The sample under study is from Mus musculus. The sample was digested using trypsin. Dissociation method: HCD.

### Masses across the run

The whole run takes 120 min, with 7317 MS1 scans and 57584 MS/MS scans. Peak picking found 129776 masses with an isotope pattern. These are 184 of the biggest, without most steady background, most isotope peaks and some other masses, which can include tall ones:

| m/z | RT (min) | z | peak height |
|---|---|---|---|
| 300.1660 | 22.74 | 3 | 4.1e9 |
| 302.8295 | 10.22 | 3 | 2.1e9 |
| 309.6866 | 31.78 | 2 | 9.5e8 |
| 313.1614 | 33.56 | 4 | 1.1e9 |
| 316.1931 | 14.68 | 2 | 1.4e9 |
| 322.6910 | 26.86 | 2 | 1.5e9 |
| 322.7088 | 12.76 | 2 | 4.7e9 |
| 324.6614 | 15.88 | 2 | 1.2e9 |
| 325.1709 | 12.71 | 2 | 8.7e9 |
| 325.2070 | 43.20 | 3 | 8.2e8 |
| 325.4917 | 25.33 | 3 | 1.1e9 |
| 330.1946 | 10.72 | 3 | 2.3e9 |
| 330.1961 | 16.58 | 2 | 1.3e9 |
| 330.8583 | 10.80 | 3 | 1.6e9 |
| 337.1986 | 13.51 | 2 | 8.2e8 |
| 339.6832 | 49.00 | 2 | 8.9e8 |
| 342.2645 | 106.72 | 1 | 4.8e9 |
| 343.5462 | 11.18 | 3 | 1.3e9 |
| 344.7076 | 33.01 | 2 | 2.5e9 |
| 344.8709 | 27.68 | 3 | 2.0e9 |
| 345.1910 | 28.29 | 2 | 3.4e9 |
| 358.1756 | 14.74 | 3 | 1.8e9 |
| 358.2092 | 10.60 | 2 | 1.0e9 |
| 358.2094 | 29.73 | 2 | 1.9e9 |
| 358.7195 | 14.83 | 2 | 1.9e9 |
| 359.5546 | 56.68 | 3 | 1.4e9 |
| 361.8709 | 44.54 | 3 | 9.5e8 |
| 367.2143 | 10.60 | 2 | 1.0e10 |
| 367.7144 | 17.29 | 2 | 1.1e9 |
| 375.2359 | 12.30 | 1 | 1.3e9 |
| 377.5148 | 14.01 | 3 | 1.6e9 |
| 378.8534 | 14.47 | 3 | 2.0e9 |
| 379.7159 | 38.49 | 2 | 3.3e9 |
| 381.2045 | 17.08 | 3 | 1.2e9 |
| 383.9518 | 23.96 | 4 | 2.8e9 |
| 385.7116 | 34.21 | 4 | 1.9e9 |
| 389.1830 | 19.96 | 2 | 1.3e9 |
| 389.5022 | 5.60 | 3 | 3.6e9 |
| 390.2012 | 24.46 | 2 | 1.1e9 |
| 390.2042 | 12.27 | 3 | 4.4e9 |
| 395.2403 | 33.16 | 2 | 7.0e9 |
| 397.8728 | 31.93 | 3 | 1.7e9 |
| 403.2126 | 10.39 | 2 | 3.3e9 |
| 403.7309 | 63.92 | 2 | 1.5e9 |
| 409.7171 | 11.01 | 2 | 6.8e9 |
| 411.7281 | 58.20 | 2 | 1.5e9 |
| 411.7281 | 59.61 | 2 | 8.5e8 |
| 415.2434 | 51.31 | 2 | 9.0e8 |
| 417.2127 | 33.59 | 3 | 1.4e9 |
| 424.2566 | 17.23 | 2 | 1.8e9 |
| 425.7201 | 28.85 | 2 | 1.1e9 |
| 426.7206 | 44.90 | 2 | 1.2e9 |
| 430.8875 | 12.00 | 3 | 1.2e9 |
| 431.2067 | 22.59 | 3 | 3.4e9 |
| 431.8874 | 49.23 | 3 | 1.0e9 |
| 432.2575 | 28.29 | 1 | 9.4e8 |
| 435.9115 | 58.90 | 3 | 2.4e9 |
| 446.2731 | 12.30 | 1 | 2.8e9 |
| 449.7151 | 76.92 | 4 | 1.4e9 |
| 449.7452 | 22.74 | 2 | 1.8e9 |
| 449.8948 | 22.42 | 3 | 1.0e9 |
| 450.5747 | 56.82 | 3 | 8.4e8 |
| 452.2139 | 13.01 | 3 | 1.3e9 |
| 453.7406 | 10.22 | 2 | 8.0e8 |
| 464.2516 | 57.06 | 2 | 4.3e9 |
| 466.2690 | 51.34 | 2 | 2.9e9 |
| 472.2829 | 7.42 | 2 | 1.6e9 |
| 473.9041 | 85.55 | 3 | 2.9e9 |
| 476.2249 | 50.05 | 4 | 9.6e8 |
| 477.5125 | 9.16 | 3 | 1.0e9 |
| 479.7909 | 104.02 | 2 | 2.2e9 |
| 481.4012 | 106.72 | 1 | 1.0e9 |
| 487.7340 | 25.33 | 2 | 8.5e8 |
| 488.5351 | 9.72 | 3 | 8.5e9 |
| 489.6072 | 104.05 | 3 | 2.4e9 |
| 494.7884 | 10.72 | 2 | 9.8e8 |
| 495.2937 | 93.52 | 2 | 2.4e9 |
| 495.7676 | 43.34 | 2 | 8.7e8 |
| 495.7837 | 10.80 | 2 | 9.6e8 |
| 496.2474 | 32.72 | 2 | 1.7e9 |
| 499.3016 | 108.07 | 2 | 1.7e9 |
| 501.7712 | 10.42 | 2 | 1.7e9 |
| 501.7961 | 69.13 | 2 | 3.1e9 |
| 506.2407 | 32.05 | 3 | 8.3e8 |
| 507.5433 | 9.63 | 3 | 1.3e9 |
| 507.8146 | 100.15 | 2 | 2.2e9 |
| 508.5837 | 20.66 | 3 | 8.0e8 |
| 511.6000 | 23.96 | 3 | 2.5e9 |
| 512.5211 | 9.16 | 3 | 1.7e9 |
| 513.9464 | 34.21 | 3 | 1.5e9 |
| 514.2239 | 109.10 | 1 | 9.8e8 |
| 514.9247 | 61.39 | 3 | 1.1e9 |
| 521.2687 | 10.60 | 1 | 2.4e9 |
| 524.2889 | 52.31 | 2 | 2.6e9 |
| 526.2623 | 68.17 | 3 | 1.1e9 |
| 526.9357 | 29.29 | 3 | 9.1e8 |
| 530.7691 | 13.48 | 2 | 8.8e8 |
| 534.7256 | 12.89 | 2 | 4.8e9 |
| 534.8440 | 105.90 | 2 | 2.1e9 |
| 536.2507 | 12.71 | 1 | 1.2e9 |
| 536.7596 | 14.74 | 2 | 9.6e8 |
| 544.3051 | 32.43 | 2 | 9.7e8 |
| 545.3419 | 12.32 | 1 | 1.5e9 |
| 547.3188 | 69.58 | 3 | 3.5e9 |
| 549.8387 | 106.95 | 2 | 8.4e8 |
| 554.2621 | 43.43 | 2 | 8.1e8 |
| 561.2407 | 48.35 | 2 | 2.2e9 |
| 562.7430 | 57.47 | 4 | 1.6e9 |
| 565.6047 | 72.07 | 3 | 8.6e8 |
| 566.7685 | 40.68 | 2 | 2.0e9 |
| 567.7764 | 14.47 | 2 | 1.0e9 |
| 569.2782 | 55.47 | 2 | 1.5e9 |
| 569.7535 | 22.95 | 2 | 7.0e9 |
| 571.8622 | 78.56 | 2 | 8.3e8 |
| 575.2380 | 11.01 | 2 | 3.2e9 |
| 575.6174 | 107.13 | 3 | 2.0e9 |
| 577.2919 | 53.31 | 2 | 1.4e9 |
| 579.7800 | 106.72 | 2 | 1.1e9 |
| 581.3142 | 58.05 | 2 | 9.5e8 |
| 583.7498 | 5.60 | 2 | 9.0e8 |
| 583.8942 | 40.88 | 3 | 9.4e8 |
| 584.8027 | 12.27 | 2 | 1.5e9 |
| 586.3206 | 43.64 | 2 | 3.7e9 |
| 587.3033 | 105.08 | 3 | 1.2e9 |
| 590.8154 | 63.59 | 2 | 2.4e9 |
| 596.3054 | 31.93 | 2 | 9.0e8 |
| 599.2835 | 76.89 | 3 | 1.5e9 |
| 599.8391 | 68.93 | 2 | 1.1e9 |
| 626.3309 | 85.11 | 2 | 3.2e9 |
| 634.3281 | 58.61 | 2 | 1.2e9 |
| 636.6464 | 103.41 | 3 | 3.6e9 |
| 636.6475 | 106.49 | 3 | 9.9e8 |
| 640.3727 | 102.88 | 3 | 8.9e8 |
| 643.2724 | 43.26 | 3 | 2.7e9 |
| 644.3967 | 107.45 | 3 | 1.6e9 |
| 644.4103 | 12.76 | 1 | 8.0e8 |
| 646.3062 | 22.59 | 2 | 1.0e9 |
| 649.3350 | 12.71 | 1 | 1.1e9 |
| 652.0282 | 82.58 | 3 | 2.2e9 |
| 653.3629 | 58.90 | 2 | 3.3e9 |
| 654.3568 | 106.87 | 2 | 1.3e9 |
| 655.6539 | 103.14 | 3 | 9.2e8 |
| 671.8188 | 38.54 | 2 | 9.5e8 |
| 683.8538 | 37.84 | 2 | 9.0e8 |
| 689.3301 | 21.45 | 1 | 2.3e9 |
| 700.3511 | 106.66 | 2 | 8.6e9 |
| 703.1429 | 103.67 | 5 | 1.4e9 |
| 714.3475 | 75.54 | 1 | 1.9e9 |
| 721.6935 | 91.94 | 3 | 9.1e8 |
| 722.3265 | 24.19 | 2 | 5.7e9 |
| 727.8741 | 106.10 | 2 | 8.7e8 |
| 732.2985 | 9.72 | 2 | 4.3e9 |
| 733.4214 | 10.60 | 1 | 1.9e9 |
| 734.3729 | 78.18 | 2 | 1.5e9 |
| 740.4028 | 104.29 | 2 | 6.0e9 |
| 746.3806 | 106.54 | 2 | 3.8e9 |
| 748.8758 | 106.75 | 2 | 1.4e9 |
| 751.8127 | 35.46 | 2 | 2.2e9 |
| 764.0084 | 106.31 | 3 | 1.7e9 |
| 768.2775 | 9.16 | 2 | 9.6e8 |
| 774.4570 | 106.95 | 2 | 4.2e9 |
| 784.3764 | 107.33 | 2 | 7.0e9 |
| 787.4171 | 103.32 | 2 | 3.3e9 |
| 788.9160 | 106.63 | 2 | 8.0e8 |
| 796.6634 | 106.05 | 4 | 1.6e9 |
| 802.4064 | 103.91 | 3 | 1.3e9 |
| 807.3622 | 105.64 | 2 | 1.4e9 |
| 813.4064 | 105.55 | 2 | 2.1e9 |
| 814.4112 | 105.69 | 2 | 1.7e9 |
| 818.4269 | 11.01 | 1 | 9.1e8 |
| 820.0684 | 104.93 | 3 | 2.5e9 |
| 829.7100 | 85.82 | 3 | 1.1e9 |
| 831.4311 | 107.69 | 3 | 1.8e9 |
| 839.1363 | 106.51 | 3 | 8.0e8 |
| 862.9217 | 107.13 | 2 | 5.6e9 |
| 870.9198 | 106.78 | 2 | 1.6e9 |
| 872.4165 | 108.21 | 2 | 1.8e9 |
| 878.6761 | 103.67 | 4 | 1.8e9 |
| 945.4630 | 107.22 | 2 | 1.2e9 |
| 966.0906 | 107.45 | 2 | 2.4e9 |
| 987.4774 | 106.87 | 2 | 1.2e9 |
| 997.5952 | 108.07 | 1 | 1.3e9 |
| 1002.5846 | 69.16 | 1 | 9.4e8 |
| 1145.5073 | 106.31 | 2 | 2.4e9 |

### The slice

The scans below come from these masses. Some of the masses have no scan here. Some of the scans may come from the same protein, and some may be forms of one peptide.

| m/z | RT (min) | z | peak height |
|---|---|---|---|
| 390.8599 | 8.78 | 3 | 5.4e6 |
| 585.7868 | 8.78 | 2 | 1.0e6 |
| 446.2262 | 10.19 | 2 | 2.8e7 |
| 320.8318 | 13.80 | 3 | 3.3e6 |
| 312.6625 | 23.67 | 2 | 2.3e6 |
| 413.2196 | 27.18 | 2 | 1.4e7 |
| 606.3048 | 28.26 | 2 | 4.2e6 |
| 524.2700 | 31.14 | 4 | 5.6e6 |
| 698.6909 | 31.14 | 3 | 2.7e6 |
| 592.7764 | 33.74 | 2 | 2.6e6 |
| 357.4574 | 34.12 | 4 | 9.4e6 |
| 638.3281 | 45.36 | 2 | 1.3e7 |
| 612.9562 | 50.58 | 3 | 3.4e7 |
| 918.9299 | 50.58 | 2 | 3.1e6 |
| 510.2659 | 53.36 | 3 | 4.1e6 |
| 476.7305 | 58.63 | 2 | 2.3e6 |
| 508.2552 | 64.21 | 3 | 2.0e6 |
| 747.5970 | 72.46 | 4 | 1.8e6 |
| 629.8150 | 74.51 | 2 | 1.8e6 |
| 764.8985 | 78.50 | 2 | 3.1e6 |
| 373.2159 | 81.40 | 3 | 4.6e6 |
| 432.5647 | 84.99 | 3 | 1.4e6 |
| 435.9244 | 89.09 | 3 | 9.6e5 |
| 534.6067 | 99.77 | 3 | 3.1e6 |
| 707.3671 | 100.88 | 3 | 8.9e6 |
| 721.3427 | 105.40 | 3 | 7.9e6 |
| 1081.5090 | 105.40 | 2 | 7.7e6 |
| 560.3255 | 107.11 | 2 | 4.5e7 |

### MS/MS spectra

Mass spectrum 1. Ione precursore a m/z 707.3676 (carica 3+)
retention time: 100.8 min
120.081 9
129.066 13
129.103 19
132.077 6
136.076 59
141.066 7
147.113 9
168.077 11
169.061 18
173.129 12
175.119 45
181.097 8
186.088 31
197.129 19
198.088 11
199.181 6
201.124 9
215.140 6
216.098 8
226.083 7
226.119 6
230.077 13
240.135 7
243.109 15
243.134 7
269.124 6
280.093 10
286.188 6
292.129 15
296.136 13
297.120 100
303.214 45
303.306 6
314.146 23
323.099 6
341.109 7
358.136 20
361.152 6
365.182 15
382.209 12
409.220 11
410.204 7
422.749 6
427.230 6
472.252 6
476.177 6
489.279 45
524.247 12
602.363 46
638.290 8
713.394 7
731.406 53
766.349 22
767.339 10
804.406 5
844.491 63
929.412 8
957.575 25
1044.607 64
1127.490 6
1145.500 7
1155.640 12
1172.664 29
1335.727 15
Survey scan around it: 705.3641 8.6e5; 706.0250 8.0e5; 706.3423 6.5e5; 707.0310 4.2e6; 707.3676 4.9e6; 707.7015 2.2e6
Identified fragments: 136.076 = Y immonium, 168.077 = b2-H2O, 169.061 = b2-NH3, 173.129 = SL-CO internal, 175.119 = y1, 186.088 = b2, 198.088 = QS-H2O internal, 201.124 = SL internal, 215.140 = LE-CO internal, 216.098 = QS internal, 230.077 = DN internal, 243.109 = NQ internal, 243.134 = LE internal, 286.188 = y2-NH3, 292.129 = QY internal, 296.136 = b3-H2O, 297.120 = b3-NH3, 303.214 = y2, 314.146 = b3, 358.136 = DNQ internal, 409.220 = b4-H2O, 410.204 = b4-NH3, 422.749 = y7++, 427.230 = b4, 472.252 = y4-NH3, 489.279 = y4, 524.247 = b5-H2O, 602.363 = y5, 638.290 = b6-H2O, 713.394 = y6-H2O, 731.406 = y6, 766.349 = b7-H2O, 767.339 = b7-NH3, 844.491 = y7, 929.412 = b8-H2O, 957.575 = y8, 1044.607 = y9, 1155.640 = y10-NH3, 1172.664 = y10, 1335.727 = y11
Best match: QGQIDNQYQSLLELGEKR selected as M+1
Confidence in the match: 90%

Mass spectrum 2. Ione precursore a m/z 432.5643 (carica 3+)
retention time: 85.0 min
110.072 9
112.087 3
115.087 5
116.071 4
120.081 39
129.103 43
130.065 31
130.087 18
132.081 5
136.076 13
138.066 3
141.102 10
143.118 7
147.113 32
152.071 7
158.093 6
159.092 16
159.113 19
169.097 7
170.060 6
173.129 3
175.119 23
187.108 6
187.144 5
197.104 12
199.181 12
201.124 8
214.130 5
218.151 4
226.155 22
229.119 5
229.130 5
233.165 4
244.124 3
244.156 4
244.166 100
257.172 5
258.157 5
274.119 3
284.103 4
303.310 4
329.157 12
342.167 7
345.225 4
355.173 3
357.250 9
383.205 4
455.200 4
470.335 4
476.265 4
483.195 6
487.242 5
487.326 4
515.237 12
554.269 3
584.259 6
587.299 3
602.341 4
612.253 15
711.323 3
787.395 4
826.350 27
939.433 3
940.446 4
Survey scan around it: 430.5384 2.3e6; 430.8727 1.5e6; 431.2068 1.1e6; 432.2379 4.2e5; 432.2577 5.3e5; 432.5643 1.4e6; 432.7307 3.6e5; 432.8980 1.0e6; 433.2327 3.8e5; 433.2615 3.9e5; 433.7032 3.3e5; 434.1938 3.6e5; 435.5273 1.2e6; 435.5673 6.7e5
Identified fragments: 112.087 = R-NH3 immonium, 129.103 = y1-H2O, 130.087 = y1-NH3, 147.113 = y1, 159.092 = W immonium, 197.104 = b2-NH3, 214.130 = b2, 226.155 = y2-H2O, 244.166 = y2, 329.157 = b3, 357.250 = y3, 470.335 = y4, 487.242 = a4, 515.237 = b4, 584.259 = a5, 612.253 = b5, 711.323 = b6, 826.350 = b7, 939.433 = b8
Best match: GRDWN(-17.03)VDLIPK
Confidence in the match: 75%

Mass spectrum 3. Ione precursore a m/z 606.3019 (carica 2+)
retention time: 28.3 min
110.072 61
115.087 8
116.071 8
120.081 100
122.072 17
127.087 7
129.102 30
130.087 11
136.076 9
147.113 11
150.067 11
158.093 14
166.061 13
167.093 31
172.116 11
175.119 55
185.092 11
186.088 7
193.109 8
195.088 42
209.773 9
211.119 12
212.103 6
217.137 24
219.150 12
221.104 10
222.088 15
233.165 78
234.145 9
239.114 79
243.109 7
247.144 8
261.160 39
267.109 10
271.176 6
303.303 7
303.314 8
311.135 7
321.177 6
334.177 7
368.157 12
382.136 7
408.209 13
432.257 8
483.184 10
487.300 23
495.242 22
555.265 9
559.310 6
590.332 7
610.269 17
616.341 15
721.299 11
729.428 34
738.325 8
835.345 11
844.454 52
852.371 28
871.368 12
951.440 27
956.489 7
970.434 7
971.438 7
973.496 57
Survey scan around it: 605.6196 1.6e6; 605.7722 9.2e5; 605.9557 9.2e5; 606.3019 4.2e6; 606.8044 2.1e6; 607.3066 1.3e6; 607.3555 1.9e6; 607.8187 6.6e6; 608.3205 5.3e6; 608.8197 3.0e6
Identified fragments: 120.081 = F immonium, 129.102 = y1-H2O, 130.087 = y1-NH3, 147.113 = y1, 233.165 = a2, 234.145 = y2, 261.160 = b2, 321.177 = y3, 408.209 = y4, 495.242 = y5, 610.269 = y6, 721.299 = y7-NH3, 738.325 = y7, 835.345 = y8-NH3, 852.371 = y8, 951.440 = y9
Best match: LFVNQDSSSSK
Confidence in the match: 99%

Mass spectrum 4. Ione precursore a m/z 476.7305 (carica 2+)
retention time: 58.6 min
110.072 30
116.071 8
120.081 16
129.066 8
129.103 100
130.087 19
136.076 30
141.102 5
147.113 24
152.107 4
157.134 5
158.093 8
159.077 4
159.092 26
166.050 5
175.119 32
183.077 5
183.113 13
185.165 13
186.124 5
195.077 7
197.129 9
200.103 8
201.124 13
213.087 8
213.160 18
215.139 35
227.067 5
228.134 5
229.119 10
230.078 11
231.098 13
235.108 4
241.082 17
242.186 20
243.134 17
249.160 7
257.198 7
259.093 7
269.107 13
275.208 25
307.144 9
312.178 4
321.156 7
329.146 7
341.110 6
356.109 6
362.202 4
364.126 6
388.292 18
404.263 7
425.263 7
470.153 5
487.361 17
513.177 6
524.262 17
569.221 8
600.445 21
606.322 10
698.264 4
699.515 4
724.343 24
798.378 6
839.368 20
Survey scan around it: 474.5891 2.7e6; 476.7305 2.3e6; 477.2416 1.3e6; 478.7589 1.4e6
Identified fragments: 136.076 = Y immonium, 158.093 = y1-NH3, 159.092 = W immonium, 175.119 = y1, 201.124 = a2, 229.119 = b2, 321.156 = y2-NH3, 524.262 = y3, 724.343 = y5, 839.368 = y6
Best match: IDAEWYR
Confidence in the match: 95%

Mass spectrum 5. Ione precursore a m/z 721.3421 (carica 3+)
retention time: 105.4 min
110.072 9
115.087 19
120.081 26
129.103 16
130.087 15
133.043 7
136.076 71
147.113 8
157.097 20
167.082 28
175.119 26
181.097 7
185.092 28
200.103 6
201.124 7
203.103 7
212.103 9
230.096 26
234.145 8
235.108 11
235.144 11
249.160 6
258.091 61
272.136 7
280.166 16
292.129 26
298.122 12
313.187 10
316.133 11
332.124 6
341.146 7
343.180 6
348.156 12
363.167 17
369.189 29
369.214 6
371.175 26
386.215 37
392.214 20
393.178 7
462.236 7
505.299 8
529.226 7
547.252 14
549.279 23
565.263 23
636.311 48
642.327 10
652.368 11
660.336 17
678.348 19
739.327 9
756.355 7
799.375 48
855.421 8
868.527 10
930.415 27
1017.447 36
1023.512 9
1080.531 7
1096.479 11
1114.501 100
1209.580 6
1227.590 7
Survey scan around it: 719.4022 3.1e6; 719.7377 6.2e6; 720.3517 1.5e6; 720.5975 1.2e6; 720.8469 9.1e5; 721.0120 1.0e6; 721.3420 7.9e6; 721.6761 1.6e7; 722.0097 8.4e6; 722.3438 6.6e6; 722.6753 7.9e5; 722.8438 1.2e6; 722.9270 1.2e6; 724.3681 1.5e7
Identified fragments: 133.043 = C(cam) immonium, 136.076 = Y immonium, 175.119 = y1, 185.092 = b2-H2O, 200.103 = QA internal, 203.103 = b2, 212.103 = PN internal, 230.096 = PC(+57.02)-CO internal, 258.091 = PC(+57.02) internal, 272.136 = y2-NH3, 292.129 = YQ internal, 298.122 = PSM-H2O internal, 313.187 = QAL internal, 316.133 = PSM internal, 348.156 = b3-H2O, 363.167 = YQA internal, 369.189 = y3-NH3, 371.175 = LPC(+57.02) internal, 386.215 = y3, 393.178 = TYQ internal, 547.252 = b5-H2O, 549.279 = y4, 565.263 = b5, 636.311 = y5, 660.336 = b6-H2O, 678.348 = b6, 799.375 = y6, 930.415 = y7, 1017.447 = y8, 1114.501 = y9, 1209.580 = y10-H2O, 1227.590 = y10
Best match: TTYQALPC(+57.02)LPSMYSYPNR
Confidence in the match: 99%

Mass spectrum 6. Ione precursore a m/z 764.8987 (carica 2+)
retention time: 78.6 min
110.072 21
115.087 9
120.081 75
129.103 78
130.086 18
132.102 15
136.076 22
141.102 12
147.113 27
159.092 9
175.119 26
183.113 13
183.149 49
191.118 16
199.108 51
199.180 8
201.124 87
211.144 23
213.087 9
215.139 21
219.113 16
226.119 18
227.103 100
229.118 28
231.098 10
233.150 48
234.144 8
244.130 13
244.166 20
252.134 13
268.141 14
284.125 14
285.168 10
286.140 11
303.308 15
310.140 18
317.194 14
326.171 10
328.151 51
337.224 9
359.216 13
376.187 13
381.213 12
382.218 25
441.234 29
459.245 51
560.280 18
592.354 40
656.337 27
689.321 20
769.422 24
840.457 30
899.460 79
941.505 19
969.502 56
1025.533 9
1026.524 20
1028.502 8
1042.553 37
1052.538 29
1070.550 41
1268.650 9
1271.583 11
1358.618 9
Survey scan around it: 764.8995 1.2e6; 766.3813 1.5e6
Identified fragments: 132.102 = y1, 215.139 = y2-H2O, 233.150 = y2, 268.141 = b2-NH3, 285.168 = b2, 310.140 = ETP-H2O internal, 328.151 = ETP internal, 441.234 = y4-H2O, 459.245 = y4, 656.337 = b5, 769.422 = b6, 840.457 = b7, 941.505 = a8, 969.502 = b8, 1042.553 = a9, 1052.538 = b9-H2O, 1070.550 = b9
Best match: QRLEEIAETPETI
Confidence in the match: 98%
Another precursor seems to contribute: DIFAMDDKSENEPIENEAAR [z=3] - 175.119 = y1, 229.118 = b2, 317.194 = y3, 376.187 = b3, 560.280 = y5, 689.321 = y6, 899.460 = y8, 1028.502 = y9, 1271.583 = y11, 1358.618 = y12

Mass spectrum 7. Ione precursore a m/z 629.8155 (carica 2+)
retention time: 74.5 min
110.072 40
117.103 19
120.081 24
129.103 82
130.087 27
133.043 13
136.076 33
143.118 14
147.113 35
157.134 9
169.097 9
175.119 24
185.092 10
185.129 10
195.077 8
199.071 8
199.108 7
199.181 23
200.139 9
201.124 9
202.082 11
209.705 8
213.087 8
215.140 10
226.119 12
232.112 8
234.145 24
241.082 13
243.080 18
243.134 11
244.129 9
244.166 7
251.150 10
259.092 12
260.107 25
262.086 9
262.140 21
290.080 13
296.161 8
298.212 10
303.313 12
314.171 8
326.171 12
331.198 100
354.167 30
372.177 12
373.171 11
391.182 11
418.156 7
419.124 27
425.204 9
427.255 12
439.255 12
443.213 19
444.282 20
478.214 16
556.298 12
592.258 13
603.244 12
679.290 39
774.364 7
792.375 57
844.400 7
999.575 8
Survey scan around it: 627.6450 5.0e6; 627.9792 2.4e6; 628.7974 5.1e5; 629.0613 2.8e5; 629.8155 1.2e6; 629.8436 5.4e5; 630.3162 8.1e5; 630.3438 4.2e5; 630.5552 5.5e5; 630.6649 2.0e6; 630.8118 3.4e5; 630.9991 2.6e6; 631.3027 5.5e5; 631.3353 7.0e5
Identified fragments: 129.103 = y1-H2O, 130.087 = y1-NH3, 147.113 = y1, 213.087 = a2, 241.082 = b2, 244.129 = y2-H2O, 262.140 = y2, 326.171 = a3, 354.167 = b3, 373.171 = y3-H2O, 391.182 = y3, 418.156 = SNSE internal, 478.214 = y4, 592.258 = y5, 679.290 = y6, 774.364 = y7-H2O, 792.375 = y7
Best match: (-17.03)-QELILSNSEDK
Confidence in the match: 99%

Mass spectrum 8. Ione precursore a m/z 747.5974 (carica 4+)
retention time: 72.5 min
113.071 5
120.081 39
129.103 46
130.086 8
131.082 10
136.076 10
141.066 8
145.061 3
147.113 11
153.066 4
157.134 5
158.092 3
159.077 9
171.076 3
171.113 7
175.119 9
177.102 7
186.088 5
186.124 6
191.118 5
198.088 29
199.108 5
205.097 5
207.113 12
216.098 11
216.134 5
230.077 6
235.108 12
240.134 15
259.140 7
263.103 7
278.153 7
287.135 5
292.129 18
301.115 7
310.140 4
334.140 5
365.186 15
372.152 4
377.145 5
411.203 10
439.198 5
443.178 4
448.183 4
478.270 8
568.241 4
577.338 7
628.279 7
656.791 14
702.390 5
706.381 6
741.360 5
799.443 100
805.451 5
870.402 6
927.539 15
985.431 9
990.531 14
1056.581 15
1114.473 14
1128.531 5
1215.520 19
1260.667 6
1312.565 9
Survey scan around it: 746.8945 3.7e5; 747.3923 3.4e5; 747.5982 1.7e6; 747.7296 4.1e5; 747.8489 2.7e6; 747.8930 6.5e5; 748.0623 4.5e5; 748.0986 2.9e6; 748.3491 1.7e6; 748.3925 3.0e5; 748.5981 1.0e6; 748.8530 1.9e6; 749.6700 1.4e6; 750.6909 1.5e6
Identified fragments: 120.081 = F immonium, 129.103 = y1-H2O, 130.086 = y1-NH3, 131.082 = a2, 141.066 = b2-H2O, 147.113 = y1, 159.077 = b2, 198.088 = b3-H2O, 216.098 = b3, 259.140 = a4, 278.153 = y2, 287.135 = b4, 301.115 = DNA internal, 334.140 = AFD internal, 365.186 = y3, 372.152 = DNAA internal, 377.145 = FDN internal, 448.183 = AFDN internal, 478.270 = y4, 577.338 = y5, 706.381 = y6, 805.451 = y7, 990.531 = y9
Best match: ASGAFDNAAMSKEC(+57.02)QDEGKGQVEVLSMK
Confidence in the match: 90%

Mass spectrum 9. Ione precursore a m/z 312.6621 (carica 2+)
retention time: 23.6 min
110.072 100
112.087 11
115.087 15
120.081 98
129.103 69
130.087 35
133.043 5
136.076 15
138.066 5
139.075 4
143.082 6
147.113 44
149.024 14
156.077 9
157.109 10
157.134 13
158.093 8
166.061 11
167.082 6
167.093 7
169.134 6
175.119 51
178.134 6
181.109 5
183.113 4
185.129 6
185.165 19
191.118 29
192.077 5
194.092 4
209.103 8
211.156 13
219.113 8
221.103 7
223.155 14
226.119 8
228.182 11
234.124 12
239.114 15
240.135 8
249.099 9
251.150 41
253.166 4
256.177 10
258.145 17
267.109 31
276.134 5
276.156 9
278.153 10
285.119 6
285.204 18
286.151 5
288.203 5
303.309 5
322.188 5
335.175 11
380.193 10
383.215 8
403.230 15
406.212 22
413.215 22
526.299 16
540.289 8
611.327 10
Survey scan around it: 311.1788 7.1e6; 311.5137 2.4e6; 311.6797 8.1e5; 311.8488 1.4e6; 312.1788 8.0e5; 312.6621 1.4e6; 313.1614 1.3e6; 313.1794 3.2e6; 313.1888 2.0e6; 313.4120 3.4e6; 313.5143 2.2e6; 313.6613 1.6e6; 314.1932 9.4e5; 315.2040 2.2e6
Identified fragments: no ion series assigned
Best match: none found

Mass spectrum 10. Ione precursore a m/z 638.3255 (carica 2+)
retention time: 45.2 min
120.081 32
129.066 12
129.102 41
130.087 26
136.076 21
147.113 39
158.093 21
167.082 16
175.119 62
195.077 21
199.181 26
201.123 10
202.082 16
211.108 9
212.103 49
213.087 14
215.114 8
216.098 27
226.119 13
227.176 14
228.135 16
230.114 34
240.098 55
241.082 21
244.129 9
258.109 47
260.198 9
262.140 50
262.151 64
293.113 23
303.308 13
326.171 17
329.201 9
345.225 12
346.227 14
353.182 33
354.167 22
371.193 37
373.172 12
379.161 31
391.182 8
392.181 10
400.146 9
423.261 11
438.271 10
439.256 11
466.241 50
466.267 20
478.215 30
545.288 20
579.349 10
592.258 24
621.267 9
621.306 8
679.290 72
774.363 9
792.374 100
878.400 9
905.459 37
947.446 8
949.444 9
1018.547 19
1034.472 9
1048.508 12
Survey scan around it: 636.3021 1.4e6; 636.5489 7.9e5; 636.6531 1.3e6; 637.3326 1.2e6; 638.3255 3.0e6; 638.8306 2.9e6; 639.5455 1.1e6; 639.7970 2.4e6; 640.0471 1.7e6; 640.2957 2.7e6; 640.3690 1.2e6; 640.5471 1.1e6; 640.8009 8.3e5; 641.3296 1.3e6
Relative to scan 7, this peptide measures about 17.02 Da heavier. Shared peaks include scan 7's y1, y2, y3, y4, y5, y6 and y7. Moved by the same mass: that scan's b2 to 258.109, b3 to 371.193.
Identified fragments: 129.102 = y1-H2O, 130.087 = y1-NH3, 147.113 = y1, 199.181 = LI-CO internal, 201.123 = LS internal, 202.082 = SN internal, 227.176 = LI internal, 230.114 = a2, 240.098 = b2-H2O, 241.082 = b2-NH3, 244.129 = y2-H2O, 258.109 = b2, 262.140 = y2, 353.182 = b3-H2O, 354.167 = b3-NH3, 371.193 = b3, 373.172 = y3-H2O, 391.182 = y3, 466.267 = b4-H2O, 478.215 = y4, 579.349 = b5-H2O, 592.258 = y5, 679.290 = y6, 774.363 = y7-H2O, 792.374 = y7, 905.459 = y8, 1018.547 = y9
Best match: QELILSNSEDK
Confidence in the match: 99%

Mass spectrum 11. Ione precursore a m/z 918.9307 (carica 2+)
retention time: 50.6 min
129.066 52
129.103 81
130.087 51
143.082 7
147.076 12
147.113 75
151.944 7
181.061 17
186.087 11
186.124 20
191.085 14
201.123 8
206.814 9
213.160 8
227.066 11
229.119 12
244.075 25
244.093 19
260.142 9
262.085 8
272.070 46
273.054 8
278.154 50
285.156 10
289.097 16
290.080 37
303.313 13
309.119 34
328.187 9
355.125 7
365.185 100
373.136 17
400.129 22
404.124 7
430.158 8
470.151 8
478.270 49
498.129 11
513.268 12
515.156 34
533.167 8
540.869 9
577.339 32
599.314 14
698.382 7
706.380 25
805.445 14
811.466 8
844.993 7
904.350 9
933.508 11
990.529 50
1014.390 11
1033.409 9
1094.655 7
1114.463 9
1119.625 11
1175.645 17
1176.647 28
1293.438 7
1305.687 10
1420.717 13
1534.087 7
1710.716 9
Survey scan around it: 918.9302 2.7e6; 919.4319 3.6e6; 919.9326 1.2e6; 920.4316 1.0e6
Relative to scan 8, the neutral mass is about 1150.51 Da lighter. Recurring here: that scan's y1, y2, y3, y4, y5, y6, y7 and y9.
Identified fragments: 129.103 = y1-H2O, 130.087 = y1-NH3, 147.113 = y1, 186.087 = GQ internal, 186.124 = GK internal, 201.123 = LS internal, 213.160 = VL internal, 229.119 = VE internal, 244.093 = QD internal, 260.142 = y2-H2O, 262.085 = a2, 272.070 = b2-H2O, 278.154 = y2, 285.156 = GQV internal, 289.097 = C(+57.02)Q internal, 290.080 = b2, 328.187 = VEV internal, 355.125 = QDE-H2O internal, 365.185 = y3, 373.136 = QDE internal, 400.129 = b3-H2O, 404.124 = C(+57.02)QD internal, 430.158 = QDEG internal, 478.270 = y4, 515.156 = b4-H2O, 533.167 = b4, 577.339 = y5, 706.380 = y6, 805.445 = y7, 904.350 = b8, 933.508 = y8, 990.529 = y9, 1014.390 = b9-H2O, 1175.645 = y11
Best match: EC(+57.02)QDEGKGQVEVLSMK
Confidence in the match: 99%

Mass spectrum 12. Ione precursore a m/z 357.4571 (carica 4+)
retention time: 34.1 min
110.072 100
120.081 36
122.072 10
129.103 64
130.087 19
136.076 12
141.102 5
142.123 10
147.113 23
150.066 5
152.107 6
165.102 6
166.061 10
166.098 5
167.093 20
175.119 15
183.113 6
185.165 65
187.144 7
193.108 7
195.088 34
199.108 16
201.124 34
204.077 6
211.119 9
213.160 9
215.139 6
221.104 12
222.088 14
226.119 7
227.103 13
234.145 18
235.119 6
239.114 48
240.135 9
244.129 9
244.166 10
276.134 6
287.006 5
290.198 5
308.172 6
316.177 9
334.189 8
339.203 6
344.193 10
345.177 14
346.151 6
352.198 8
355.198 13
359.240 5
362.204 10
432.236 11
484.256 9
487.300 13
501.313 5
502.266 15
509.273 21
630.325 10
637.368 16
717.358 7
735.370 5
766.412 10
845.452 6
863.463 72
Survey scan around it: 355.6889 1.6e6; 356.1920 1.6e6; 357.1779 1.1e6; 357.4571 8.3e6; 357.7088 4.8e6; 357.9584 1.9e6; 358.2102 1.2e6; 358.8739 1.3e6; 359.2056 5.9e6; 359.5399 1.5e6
Identified fragments: 110.072 = H immonium, 120.081 = F immonium, 129.103 = y1-H2O, 130.087 = y1-NH3, 147.113 = y1, 185.165 = a2, 187.144 = LT-CO internal, 199.108 = PE-CO internal, 211.119 = TH-CO internal, 213.160 = b2, 215.139 = LT internal, 221.104 = TH-H2O internal, 227.103 = PE internal, 234.145 = y2, 235.119 = HP internal, 239.114 = TH internal, 276.134 = FQ internal, 334.189 = LTH-H2O internal, 344.193 = y3-H2O, 345.177 = y3-NH3, 352.198 = LTH internal, 355.198 = PEK internal, 362.204 = y3, 432.236 = y7++, 502.266 = PEKF internal, 509.273 = y4, 630.325 = PEKFQ internal, 637.368 = y5, 717.358 = PEKFQS internal, 766.412 = y6, 845.452 = y7-H2O, 863.463 = y7
Best match: LVLTHPEKFQSK
Confidence in the match: 99%

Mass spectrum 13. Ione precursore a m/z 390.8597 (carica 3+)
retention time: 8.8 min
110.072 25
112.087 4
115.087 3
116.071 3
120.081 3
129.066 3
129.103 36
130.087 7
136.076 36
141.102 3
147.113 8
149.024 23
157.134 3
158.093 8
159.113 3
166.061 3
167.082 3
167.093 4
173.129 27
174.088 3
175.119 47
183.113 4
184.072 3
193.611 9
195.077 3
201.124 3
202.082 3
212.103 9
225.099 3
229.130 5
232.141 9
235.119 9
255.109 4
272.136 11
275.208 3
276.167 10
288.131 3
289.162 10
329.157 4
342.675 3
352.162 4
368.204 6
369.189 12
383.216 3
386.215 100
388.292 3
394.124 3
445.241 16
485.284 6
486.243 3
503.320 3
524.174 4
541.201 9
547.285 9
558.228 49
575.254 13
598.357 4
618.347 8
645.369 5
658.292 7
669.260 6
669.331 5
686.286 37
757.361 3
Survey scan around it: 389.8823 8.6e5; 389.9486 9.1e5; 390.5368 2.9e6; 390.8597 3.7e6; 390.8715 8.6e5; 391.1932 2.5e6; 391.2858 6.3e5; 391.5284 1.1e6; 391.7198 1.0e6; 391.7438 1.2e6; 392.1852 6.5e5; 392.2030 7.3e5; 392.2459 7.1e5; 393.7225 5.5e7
Identified fragments: 112.087 = R-NH3 immonium, 158.093 = y1-NH3, 175.119 = y1, 193.611 = y3++, 202.082 = a2, 212.103 = PN internal, 272.136 = y2-NH3, 289.162 = y2, 329.157 = DRG internal, 368.204 = y3-H2O, 369.189 = y3-NH3, 386.215 = y3, 485.284 = y4, 541.201 = b5-NH3, 558.228 = b5, 658.292 = a6, 669.260 = b6-NH3, 686.286 = b6
Best match: NDRGDQVPNR
Confidence in the match: 99%

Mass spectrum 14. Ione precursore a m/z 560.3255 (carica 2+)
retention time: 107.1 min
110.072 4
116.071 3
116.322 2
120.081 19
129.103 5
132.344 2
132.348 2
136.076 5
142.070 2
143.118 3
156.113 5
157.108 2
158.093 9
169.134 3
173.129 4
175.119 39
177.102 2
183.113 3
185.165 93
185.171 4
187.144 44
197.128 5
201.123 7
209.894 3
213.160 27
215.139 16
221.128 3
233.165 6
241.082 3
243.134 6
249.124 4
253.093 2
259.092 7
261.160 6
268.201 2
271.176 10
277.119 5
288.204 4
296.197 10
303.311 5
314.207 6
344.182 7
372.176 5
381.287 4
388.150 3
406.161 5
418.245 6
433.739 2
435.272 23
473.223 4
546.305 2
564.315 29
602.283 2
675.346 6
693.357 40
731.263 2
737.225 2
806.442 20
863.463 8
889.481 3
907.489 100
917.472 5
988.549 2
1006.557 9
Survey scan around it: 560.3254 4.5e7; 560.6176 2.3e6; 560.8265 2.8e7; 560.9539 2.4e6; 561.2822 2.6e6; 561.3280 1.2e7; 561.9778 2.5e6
Identified fragments: 120.081 = F immonium, 157.108 = y1-H2O, 158.093 = y1-NH3, 173.129 = VT-CO internal, 175.119 = y1, 183.113 = VT-H2O internal, 185.165 = a2, 187.144 = TL-CO internal, 197.128 = TL-H2O internal, 201.123 = VT internal, 213.160 = b2, 215.139 = TL internal, 233.165 = FL-CO internal, 241.082 = EE-H2O internal, 243.134 = LE internal, 249.124 = EF-CO internal, 259.092 = EE internal, 261.160 = FL internal, 271.176 = y2-NH3, 277.119 = EF internal, 288.204 = y2, 296.197 = b3-H2O, 314.207 = b3, 344.182 = TLE internal, 372.176 = LEE internal, 388.150 = EEF-H2O internal, 406.161 = EEF internal, 418.245 = y3-NH3, 435.272 = y3, 473.223 = TLEE internal, 546.305 = y4-H2O, 564.315 = y4, 675.346 = y5-H2O, 693.357 = y5, 806.442 = y6, 889.481 = y7-H2O, 907.489 = y7, 988.549 = y8-H2O, 1006.557 = y8
Best match: LVTLEEFLR
Confidence in the match: 99%

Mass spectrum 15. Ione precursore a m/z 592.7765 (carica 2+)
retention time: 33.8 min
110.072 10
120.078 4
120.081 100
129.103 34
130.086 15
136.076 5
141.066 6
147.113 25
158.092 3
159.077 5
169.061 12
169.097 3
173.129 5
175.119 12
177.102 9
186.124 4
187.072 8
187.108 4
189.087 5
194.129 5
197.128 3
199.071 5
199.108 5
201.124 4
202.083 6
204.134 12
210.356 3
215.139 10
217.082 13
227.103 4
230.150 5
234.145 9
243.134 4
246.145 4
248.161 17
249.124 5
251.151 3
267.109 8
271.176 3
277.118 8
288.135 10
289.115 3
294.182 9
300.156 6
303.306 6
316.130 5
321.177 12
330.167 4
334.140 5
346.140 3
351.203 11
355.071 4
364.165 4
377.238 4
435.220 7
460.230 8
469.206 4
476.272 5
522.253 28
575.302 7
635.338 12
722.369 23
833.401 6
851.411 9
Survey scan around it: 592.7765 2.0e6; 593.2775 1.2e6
Identified fragments: 120.081 = F immonium, 129.103 = y1-H2O, 130.086 = y1-NH3, 147.113 = y1, 159.077 = a2, 169.061 = b2-H2O, 173.129 = SI-CO internal, 187.072 = b2, 189.087 = ES-CO internal, 199.071 = ES-H2O internal, 201.124 = SI internal, 202.083 = SN internal, 217.082 = ES internal, 234.145 = y2, 249.124 = FE-CO internal, 277.118 = FE internal, 289.115 = SNS internal, 316.130 = b3-H2O, 321.177 = y3, 330.167 = ESI internal, 334.140 = b3, 435.220 = y4, 522.253 = y5, 635.338 = y6, 722.369 = y7, 833.401 = y8-H2O, 851.411 = y8
Best match: EGFESISNSSK
Confidence in the match: 99%

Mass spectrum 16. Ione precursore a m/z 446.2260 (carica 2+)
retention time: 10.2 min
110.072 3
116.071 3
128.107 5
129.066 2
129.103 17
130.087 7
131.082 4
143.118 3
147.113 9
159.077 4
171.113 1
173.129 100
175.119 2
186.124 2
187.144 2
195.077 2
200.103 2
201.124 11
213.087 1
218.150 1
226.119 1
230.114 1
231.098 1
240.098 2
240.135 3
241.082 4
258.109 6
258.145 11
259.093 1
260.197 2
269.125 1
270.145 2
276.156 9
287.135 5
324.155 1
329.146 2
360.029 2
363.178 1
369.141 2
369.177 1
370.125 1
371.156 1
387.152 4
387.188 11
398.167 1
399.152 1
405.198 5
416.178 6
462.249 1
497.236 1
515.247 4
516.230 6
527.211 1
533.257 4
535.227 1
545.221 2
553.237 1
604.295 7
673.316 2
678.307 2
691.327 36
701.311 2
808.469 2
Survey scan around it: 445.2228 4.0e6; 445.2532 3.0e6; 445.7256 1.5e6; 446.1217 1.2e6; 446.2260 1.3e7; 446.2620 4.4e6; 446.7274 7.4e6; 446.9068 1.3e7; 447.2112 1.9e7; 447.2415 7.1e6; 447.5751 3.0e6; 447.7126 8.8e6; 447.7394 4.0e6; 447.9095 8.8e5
Identified fragments: 129.103 = y1-H2O, 130.087 = y1-NH3, 131.082 = SA-CO internal, 147.113 = y1, 159.077 = SA internal, 173.129 = a2, 200.103 = AQ internal, 201.124 = b2, 230.114 = QE-CO internal, 231.098 = EE-CO internal, 240.098 = QE-H2O internal, 241.082 = EE-H2O internal, 258.109 = QE internal, 258.145 = y2-H2O, 259.093 = EE internal, 269.125 = SAQ-H2O internal, 270.145 = b3-H2O, 276.156 = y2, 287.135 = SAQ internal, 329.146 = AQE internal, 369.141 = QEE-H2O internal, 387.152 = QEE internal, 387.188 = y3-H2O, 405.198 = y3, 416.178 = SAQE internal, 515.247 = y4-H2O, 516.230 = y4-NH3, 533.257 = y4, 604.295 = y5, 673.316 = y6-H2O, 691.327 = y6
Best match: SLSAQEEK
Confidence in the match: 99%

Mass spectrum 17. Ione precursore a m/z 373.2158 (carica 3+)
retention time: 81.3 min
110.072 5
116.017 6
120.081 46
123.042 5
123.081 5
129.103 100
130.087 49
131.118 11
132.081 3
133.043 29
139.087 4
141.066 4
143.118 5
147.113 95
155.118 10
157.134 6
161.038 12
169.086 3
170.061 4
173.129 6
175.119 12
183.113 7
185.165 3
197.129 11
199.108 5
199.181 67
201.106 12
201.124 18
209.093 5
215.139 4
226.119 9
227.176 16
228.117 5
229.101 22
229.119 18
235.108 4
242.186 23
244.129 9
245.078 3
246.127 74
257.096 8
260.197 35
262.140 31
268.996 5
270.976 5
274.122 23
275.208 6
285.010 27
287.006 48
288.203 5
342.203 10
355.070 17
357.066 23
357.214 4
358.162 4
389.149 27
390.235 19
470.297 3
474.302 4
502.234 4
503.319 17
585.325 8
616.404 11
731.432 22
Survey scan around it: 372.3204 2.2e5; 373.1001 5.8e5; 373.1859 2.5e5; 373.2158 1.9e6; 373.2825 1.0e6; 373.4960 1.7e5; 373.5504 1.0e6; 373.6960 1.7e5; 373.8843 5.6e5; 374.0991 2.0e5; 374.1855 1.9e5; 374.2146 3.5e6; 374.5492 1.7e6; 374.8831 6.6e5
Identified fragments: 129.103 = y1-H2O, 130.087 = y1-NH3, 133.043 = C(cam) immonium, 147.113 = y1, 244.129 = y2-H2O, 246.127 = a2, 262.140 = y2, 274.122 = b2, 342.203 = LDI internal, 357.214 = y6-H2O++, 389.149 = C(+57.02)LD internal, 390.235 = y3, 470.297 = DILK internal, 502.234 = b4, 503.319 = y4, 616.404 = y5, 731.432 = y6
Best match: IC(+57.02)LDILKDK
Confidence in the match: 99%

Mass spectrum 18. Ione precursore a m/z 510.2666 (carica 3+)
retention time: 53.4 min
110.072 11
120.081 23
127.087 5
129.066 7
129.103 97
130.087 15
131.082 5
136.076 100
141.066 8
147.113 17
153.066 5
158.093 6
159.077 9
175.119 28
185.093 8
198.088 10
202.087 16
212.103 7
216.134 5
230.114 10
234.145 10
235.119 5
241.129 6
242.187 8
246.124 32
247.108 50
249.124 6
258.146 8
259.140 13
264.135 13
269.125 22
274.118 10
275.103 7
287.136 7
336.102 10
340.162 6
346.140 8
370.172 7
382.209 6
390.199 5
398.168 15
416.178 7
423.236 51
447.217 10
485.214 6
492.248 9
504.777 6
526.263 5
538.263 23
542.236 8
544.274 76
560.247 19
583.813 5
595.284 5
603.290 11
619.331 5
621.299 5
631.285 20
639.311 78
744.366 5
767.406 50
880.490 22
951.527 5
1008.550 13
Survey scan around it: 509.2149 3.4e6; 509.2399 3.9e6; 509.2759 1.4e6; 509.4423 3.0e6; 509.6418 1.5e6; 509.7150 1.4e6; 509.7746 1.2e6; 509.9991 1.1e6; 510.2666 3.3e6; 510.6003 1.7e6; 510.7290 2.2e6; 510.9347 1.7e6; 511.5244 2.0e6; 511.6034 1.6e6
Identified fragments: 120.081 = F immonium, 129.066 = AG internal, 131.082 = GT-CO internal, 136.076 = Y immonium, 141.066 = GT-H2O internal, 158.093 = y1-NH3, 159.077 = GT internal, 175.119 = y1, 212.103 = AGT-H2O internal, 230.114 = AGT internal, 242.187 = LK internal, 249.124 = FT internal, 259.140 = y2-NH3, 264.135 = a2, 274.118 = b2-H2O, 275.103 = b2-NH3, 287.136 = AGTG internal, 346.140 = b3-NH3, 423.236 = y3, 492.248 = KTDF internal, 504.777 = y9++, 538.263 = y4, 560.247 = b6-H2O, 583.813 = y11++, 619.331 = y12++, 621.299 = y5-H2O, 631.285 = b7-H2O, 639.311 = y5, 744.366 = b8-H2O, 767.406 = y6, 880.490 = y7, 951.527 = y8, 1008.550 = y9
Best match: QYAGTGALKTDFTR
Confidence in the match: 99%

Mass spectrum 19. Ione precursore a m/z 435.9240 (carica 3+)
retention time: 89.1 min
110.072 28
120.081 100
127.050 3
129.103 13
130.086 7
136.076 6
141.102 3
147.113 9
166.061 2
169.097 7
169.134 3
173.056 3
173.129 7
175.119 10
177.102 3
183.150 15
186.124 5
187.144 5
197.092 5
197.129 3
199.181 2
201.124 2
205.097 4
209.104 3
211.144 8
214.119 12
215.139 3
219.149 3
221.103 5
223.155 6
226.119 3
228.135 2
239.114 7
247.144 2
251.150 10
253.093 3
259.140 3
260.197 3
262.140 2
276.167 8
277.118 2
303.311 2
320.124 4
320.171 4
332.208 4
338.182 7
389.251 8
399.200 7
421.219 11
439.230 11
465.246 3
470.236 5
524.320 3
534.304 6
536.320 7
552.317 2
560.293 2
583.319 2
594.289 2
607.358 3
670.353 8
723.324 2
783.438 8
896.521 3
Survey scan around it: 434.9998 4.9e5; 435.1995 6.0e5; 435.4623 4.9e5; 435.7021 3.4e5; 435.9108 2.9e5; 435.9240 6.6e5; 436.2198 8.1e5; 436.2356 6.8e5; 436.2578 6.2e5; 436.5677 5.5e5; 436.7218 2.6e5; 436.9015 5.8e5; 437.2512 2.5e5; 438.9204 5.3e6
Identified fragments: 110.072 = H immonium, 129.103 = y1-H2O, 130.086 = y1-NH3, 147.113 = y1, 186.124 = a2, 197.092 = b2-NH3, 214.119 = b2, 262.140 = y2, 399.200 = y3, 470.236 = y4, 583.319 = y5, 670.353 = y6, 783.438 = y7, 896.521 = y8
Best match: VNVPLISLAHDK
Confidence in the match: 99%

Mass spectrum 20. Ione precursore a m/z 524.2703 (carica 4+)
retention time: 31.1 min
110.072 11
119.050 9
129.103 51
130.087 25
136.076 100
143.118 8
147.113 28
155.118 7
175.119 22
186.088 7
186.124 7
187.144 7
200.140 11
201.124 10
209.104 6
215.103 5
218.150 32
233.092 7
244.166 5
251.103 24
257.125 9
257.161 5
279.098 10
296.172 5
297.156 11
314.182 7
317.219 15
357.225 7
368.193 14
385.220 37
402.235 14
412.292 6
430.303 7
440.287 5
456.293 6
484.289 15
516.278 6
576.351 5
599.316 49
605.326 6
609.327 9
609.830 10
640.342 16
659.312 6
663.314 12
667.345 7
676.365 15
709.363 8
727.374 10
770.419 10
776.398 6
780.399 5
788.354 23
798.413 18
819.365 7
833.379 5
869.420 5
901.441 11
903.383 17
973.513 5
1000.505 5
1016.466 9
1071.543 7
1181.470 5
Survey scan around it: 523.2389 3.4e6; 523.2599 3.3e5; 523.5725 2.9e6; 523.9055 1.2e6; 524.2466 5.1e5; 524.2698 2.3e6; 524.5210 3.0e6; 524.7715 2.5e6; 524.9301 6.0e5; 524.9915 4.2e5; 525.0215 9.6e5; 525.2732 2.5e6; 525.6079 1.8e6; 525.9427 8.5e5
Identified fragments: 129.103 = y1-H2O, 130.087 = y1-NH3, 136.076 = Y immonium, 147.113 = y1, 186.088 = GQ internal, 186.124 = b2, 200.140 = y2-H2O, 201.124 = y2-NH3, 215.103 = VD internal, 218.150 = y2, 251.103 = DY-CO internal, 257.125 = GQA internal, 279.098 = DY internal, 296.172 = b3-H2O, 297.156 = b3-NH3, 314.182 = b3, 317.219 = y3, 357.225 = a4, 368.193 = b4-NH3, 385.220 = b4, 412.292 = y4-H2O, 430.303 = y4, 456.293 = a5, 484.289 = b5, 599.316 = b6, 609.327 = y11++, 609.830 = y11++ isotope
Best match: KGQAVDYDGSRTQEEIVAK
Confidence in the match: 99%

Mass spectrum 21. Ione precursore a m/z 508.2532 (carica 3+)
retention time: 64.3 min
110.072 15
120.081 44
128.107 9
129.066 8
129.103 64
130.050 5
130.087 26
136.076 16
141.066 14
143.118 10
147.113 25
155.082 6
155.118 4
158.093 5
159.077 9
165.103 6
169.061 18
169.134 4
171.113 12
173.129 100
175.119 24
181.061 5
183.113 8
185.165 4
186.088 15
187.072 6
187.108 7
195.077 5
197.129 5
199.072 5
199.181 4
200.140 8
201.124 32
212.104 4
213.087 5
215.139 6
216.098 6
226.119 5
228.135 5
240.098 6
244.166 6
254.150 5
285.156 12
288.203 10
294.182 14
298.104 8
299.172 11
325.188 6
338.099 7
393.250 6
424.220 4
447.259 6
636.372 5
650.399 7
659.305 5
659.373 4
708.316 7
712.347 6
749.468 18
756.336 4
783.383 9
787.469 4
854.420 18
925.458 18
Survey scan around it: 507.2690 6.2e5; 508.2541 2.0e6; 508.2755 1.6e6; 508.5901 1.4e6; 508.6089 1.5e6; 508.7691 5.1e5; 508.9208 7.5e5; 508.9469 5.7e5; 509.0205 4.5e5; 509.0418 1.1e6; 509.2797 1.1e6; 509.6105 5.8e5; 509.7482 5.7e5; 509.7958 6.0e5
Identified fragments: 120.081 = F immonium, 129.103 = y1-H2O, 130.087 = y1-NH3, 147.113 = y1, 159.077 = a2, 169.061 = b2-H2O, 187.072 = b2, 197.129 = y3++, 216.098 = AGS internal, 294.182 = y2, 298.104 = b3-H2O, 393.250 = y3, 447.259 = y8++, 636.372 = y5
Best match: EGEQDAGSLKDVFK
Confidence in the match: 99%

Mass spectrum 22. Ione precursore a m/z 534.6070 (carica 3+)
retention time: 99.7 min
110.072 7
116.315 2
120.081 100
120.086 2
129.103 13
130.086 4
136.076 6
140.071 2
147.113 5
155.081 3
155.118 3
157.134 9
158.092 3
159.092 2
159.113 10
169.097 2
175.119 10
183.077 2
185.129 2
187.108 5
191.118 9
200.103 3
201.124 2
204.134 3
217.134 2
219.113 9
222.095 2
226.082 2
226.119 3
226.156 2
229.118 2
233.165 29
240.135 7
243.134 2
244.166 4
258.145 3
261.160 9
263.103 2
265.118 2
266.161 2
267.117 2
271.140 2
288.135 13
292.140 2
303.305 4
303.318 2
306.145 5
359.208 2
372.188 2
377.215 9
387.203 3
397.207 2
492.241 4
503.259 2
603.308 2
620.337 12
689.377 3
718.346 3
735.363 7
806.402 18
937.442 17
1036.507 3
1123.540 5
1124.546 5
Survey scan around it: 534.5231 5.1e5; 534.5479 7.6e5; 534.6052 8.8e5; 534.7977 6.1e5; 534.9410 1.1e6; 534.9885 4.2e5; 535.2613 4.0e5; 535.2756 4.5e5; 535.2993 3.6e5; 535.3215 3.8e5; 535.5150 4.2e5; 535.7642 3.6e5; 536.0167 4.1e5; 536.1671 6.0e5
Identified fragments: 120.081 = F immonium, 158.092 = y1-NH3, 159.113 = SV-CO internal, 169.097 = SV-H2O internal, 175.119 = y1, 187.108 = SV internal, 191.118 = FA-CO internal, 219.113 = FA internal, 233.165 = a2, 240.135 = ASV-H2O internal, 258.145 = ASV internal, 261.160 = b2, 288.135 = FAS-H2O internal, 306.145 = FAS internal, 359.208 = y3-H2O, 377.215 = y3, 492.241 = y4, 603.308 = y5-NH3, 620.337 = y5, 735.363 = y6, 806.402 = y7, 937.442 = y8, 1036.507 = y9, 1123.540 = y10, 1124.546 = y10 isotope
Best match: FLFASVMADKDTTR
Confidence in the match: 99%

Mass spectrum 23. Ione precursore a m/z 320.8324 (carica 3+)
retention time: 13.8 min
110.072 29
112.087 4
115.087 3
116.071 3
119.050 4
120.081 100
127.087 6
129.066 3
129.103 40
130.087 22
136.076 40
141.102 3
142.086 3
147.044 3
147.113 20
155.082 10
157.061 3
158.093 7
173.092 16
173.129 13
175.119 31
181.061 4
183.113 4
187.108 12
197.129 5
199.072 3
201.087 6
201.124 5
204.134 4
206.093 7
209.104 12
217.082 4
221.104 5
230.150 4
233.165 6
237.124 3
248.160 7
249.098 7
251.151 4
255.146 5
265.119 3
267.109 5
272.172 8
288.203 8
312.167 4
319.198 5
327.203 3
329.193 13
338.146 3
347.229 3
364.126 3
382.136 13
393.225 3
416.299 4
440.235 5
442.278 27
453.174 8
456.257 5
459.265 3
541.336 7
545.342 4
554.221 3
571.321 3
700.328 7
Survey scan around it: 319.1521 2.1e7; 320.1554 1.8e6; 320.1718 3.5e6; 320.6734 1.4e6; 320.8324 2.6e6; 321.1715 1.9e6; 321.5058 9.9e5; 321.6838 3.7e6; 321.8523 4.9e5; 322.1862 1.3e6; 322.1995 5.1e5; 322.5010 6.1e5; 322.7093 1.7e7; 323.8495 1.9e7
Identified fragments: 110.072 = H immonium, 116.071 = y2-NH3++, 120.081 = F immonium, 129.103 = y1-H2O, 130.087 = y1-NH3, 147.113 = y1, 230.150 = y2-H2O, 233.165 = a2, 248.160 = y2, 319.198 = y3, 338.146 = EHA internal, 364.126 = DEH-H2O internal, 382.136 = DEH internal, 453.174 = DEHA internal, 456.257 = y4, 700.328 = y6
Best match: FIDEHATK
Confidence in the match: 99%

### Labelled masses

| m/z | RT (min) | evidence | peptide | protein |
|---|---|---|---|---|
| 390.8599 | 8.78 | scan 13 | NDRGDQVPNR | Ccar1 |
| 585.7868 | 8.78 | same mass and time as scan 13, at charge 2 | NDRGDQVPNR | Ccar1 |
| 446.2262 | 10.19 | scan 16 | SLSAQEEK | Sptan1 |
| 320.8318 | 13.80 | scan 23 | FIDEHATK | Pdia4 |
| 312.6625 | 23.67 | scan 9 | unlabelled | - |
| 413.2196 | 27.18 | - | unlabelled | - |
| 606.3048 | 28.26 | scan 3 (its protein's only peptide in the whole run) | LFVNQDSSSSK | Tmem67 (rests on one peptide) |
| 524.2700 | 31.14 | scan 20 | KGQAVDYDGSRTQEEIVAK | Pdia4 |
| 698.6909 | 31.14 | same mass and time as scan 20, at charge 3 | KGQAVDYDGSRTQEEIVAK | Pdia4 |
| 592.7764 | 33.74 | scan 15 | EGFESISNSSK | Cog1 |
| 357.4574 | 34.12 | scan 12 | LVLTHPEKFQSK | Pdia4 |
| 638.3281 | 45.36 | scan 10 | QELILSNSEDK | Copa |
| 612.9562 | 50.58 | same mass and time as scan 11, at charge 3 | EC(+57.02)QDEGKGQVEVLSMK | Slc34a2 |
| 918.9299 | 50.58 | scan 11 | EC(+57.02)QDEGKGQVEVLSMK | Slc34a2 |
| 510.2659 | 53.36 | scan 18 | QYAGTGALKTDFTR | Sacm1l |
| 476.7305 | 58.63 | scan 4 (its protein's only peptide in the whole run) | IDAEWYR | Sh3d19 (rests on one peptide) |
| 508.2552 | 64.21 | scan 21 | EGEQDAGSLKDVFK | Zc3h4 |
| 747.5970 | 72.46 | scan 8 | ASGAFDNAAMSKEC(+57.02)QDEGKGQVEVLSMK | Slc34a2 |
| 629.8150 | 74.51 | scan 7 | (-17.03)-QELILSNSEDK | Copa |
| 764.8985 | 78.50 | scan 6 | QRLEEIAETPETI | Rassf2 |
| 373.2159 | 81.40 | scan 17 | IC(+57.02)LDILKDK | Ube2n (or a close relative) |
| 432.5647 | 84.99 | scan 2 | GRDWN(-17.03)VDLIPK (uncertain) | Gdi2 (or a close relative), if the peptide is right |
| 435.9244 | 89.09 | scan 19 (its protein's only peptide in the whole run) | VNVPLISLAHDK | Rpgrip1l (rests on one peptide) |
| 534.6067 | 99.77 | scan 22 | FLFASVMADKDTTR | Sort1 |
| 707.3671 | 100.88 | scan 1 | QGQIDNQYQSLLELGEKR selected as M+1 | a variant or close relative of Sptan1 |
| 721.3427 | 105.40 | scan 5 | TTYQALPC(+57.02)LPSMYSYPNR | Copa |
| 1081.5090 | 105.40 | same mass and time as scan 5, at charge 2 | TTYQALPC(+57.02)LPSMYSYPNR | Copa |
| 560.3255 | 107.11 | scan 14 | LVTLEEFLR | Nucb2 |

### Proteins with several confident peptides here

- Scans 1 and 16: 2 peptides of Spectrin alpha chain, non-erythrocytic 1 (Sptan1, P16546) or of its close relatives.
- Scans 5, 7 and 10: 2 peptides of Coatomer subunit alpha (Copa, Q8CIE6). These scans cover residues 261-271 and 968-985 of its 1224 residues.
- Scans 8 and 11: 2 peptides of Sodium-dependent phosphate transport protein 2B (Slc34a2, Q9DBP0). These scans cover residues 662-689 of its 697 residues.
- Scans 12, 20 and 23: 3 peptides of Protein disulfide-isomerase A4 (Pdia4, P08003). These scans cover residues 138-156, 348-359 and 623-630 of its 638 residues.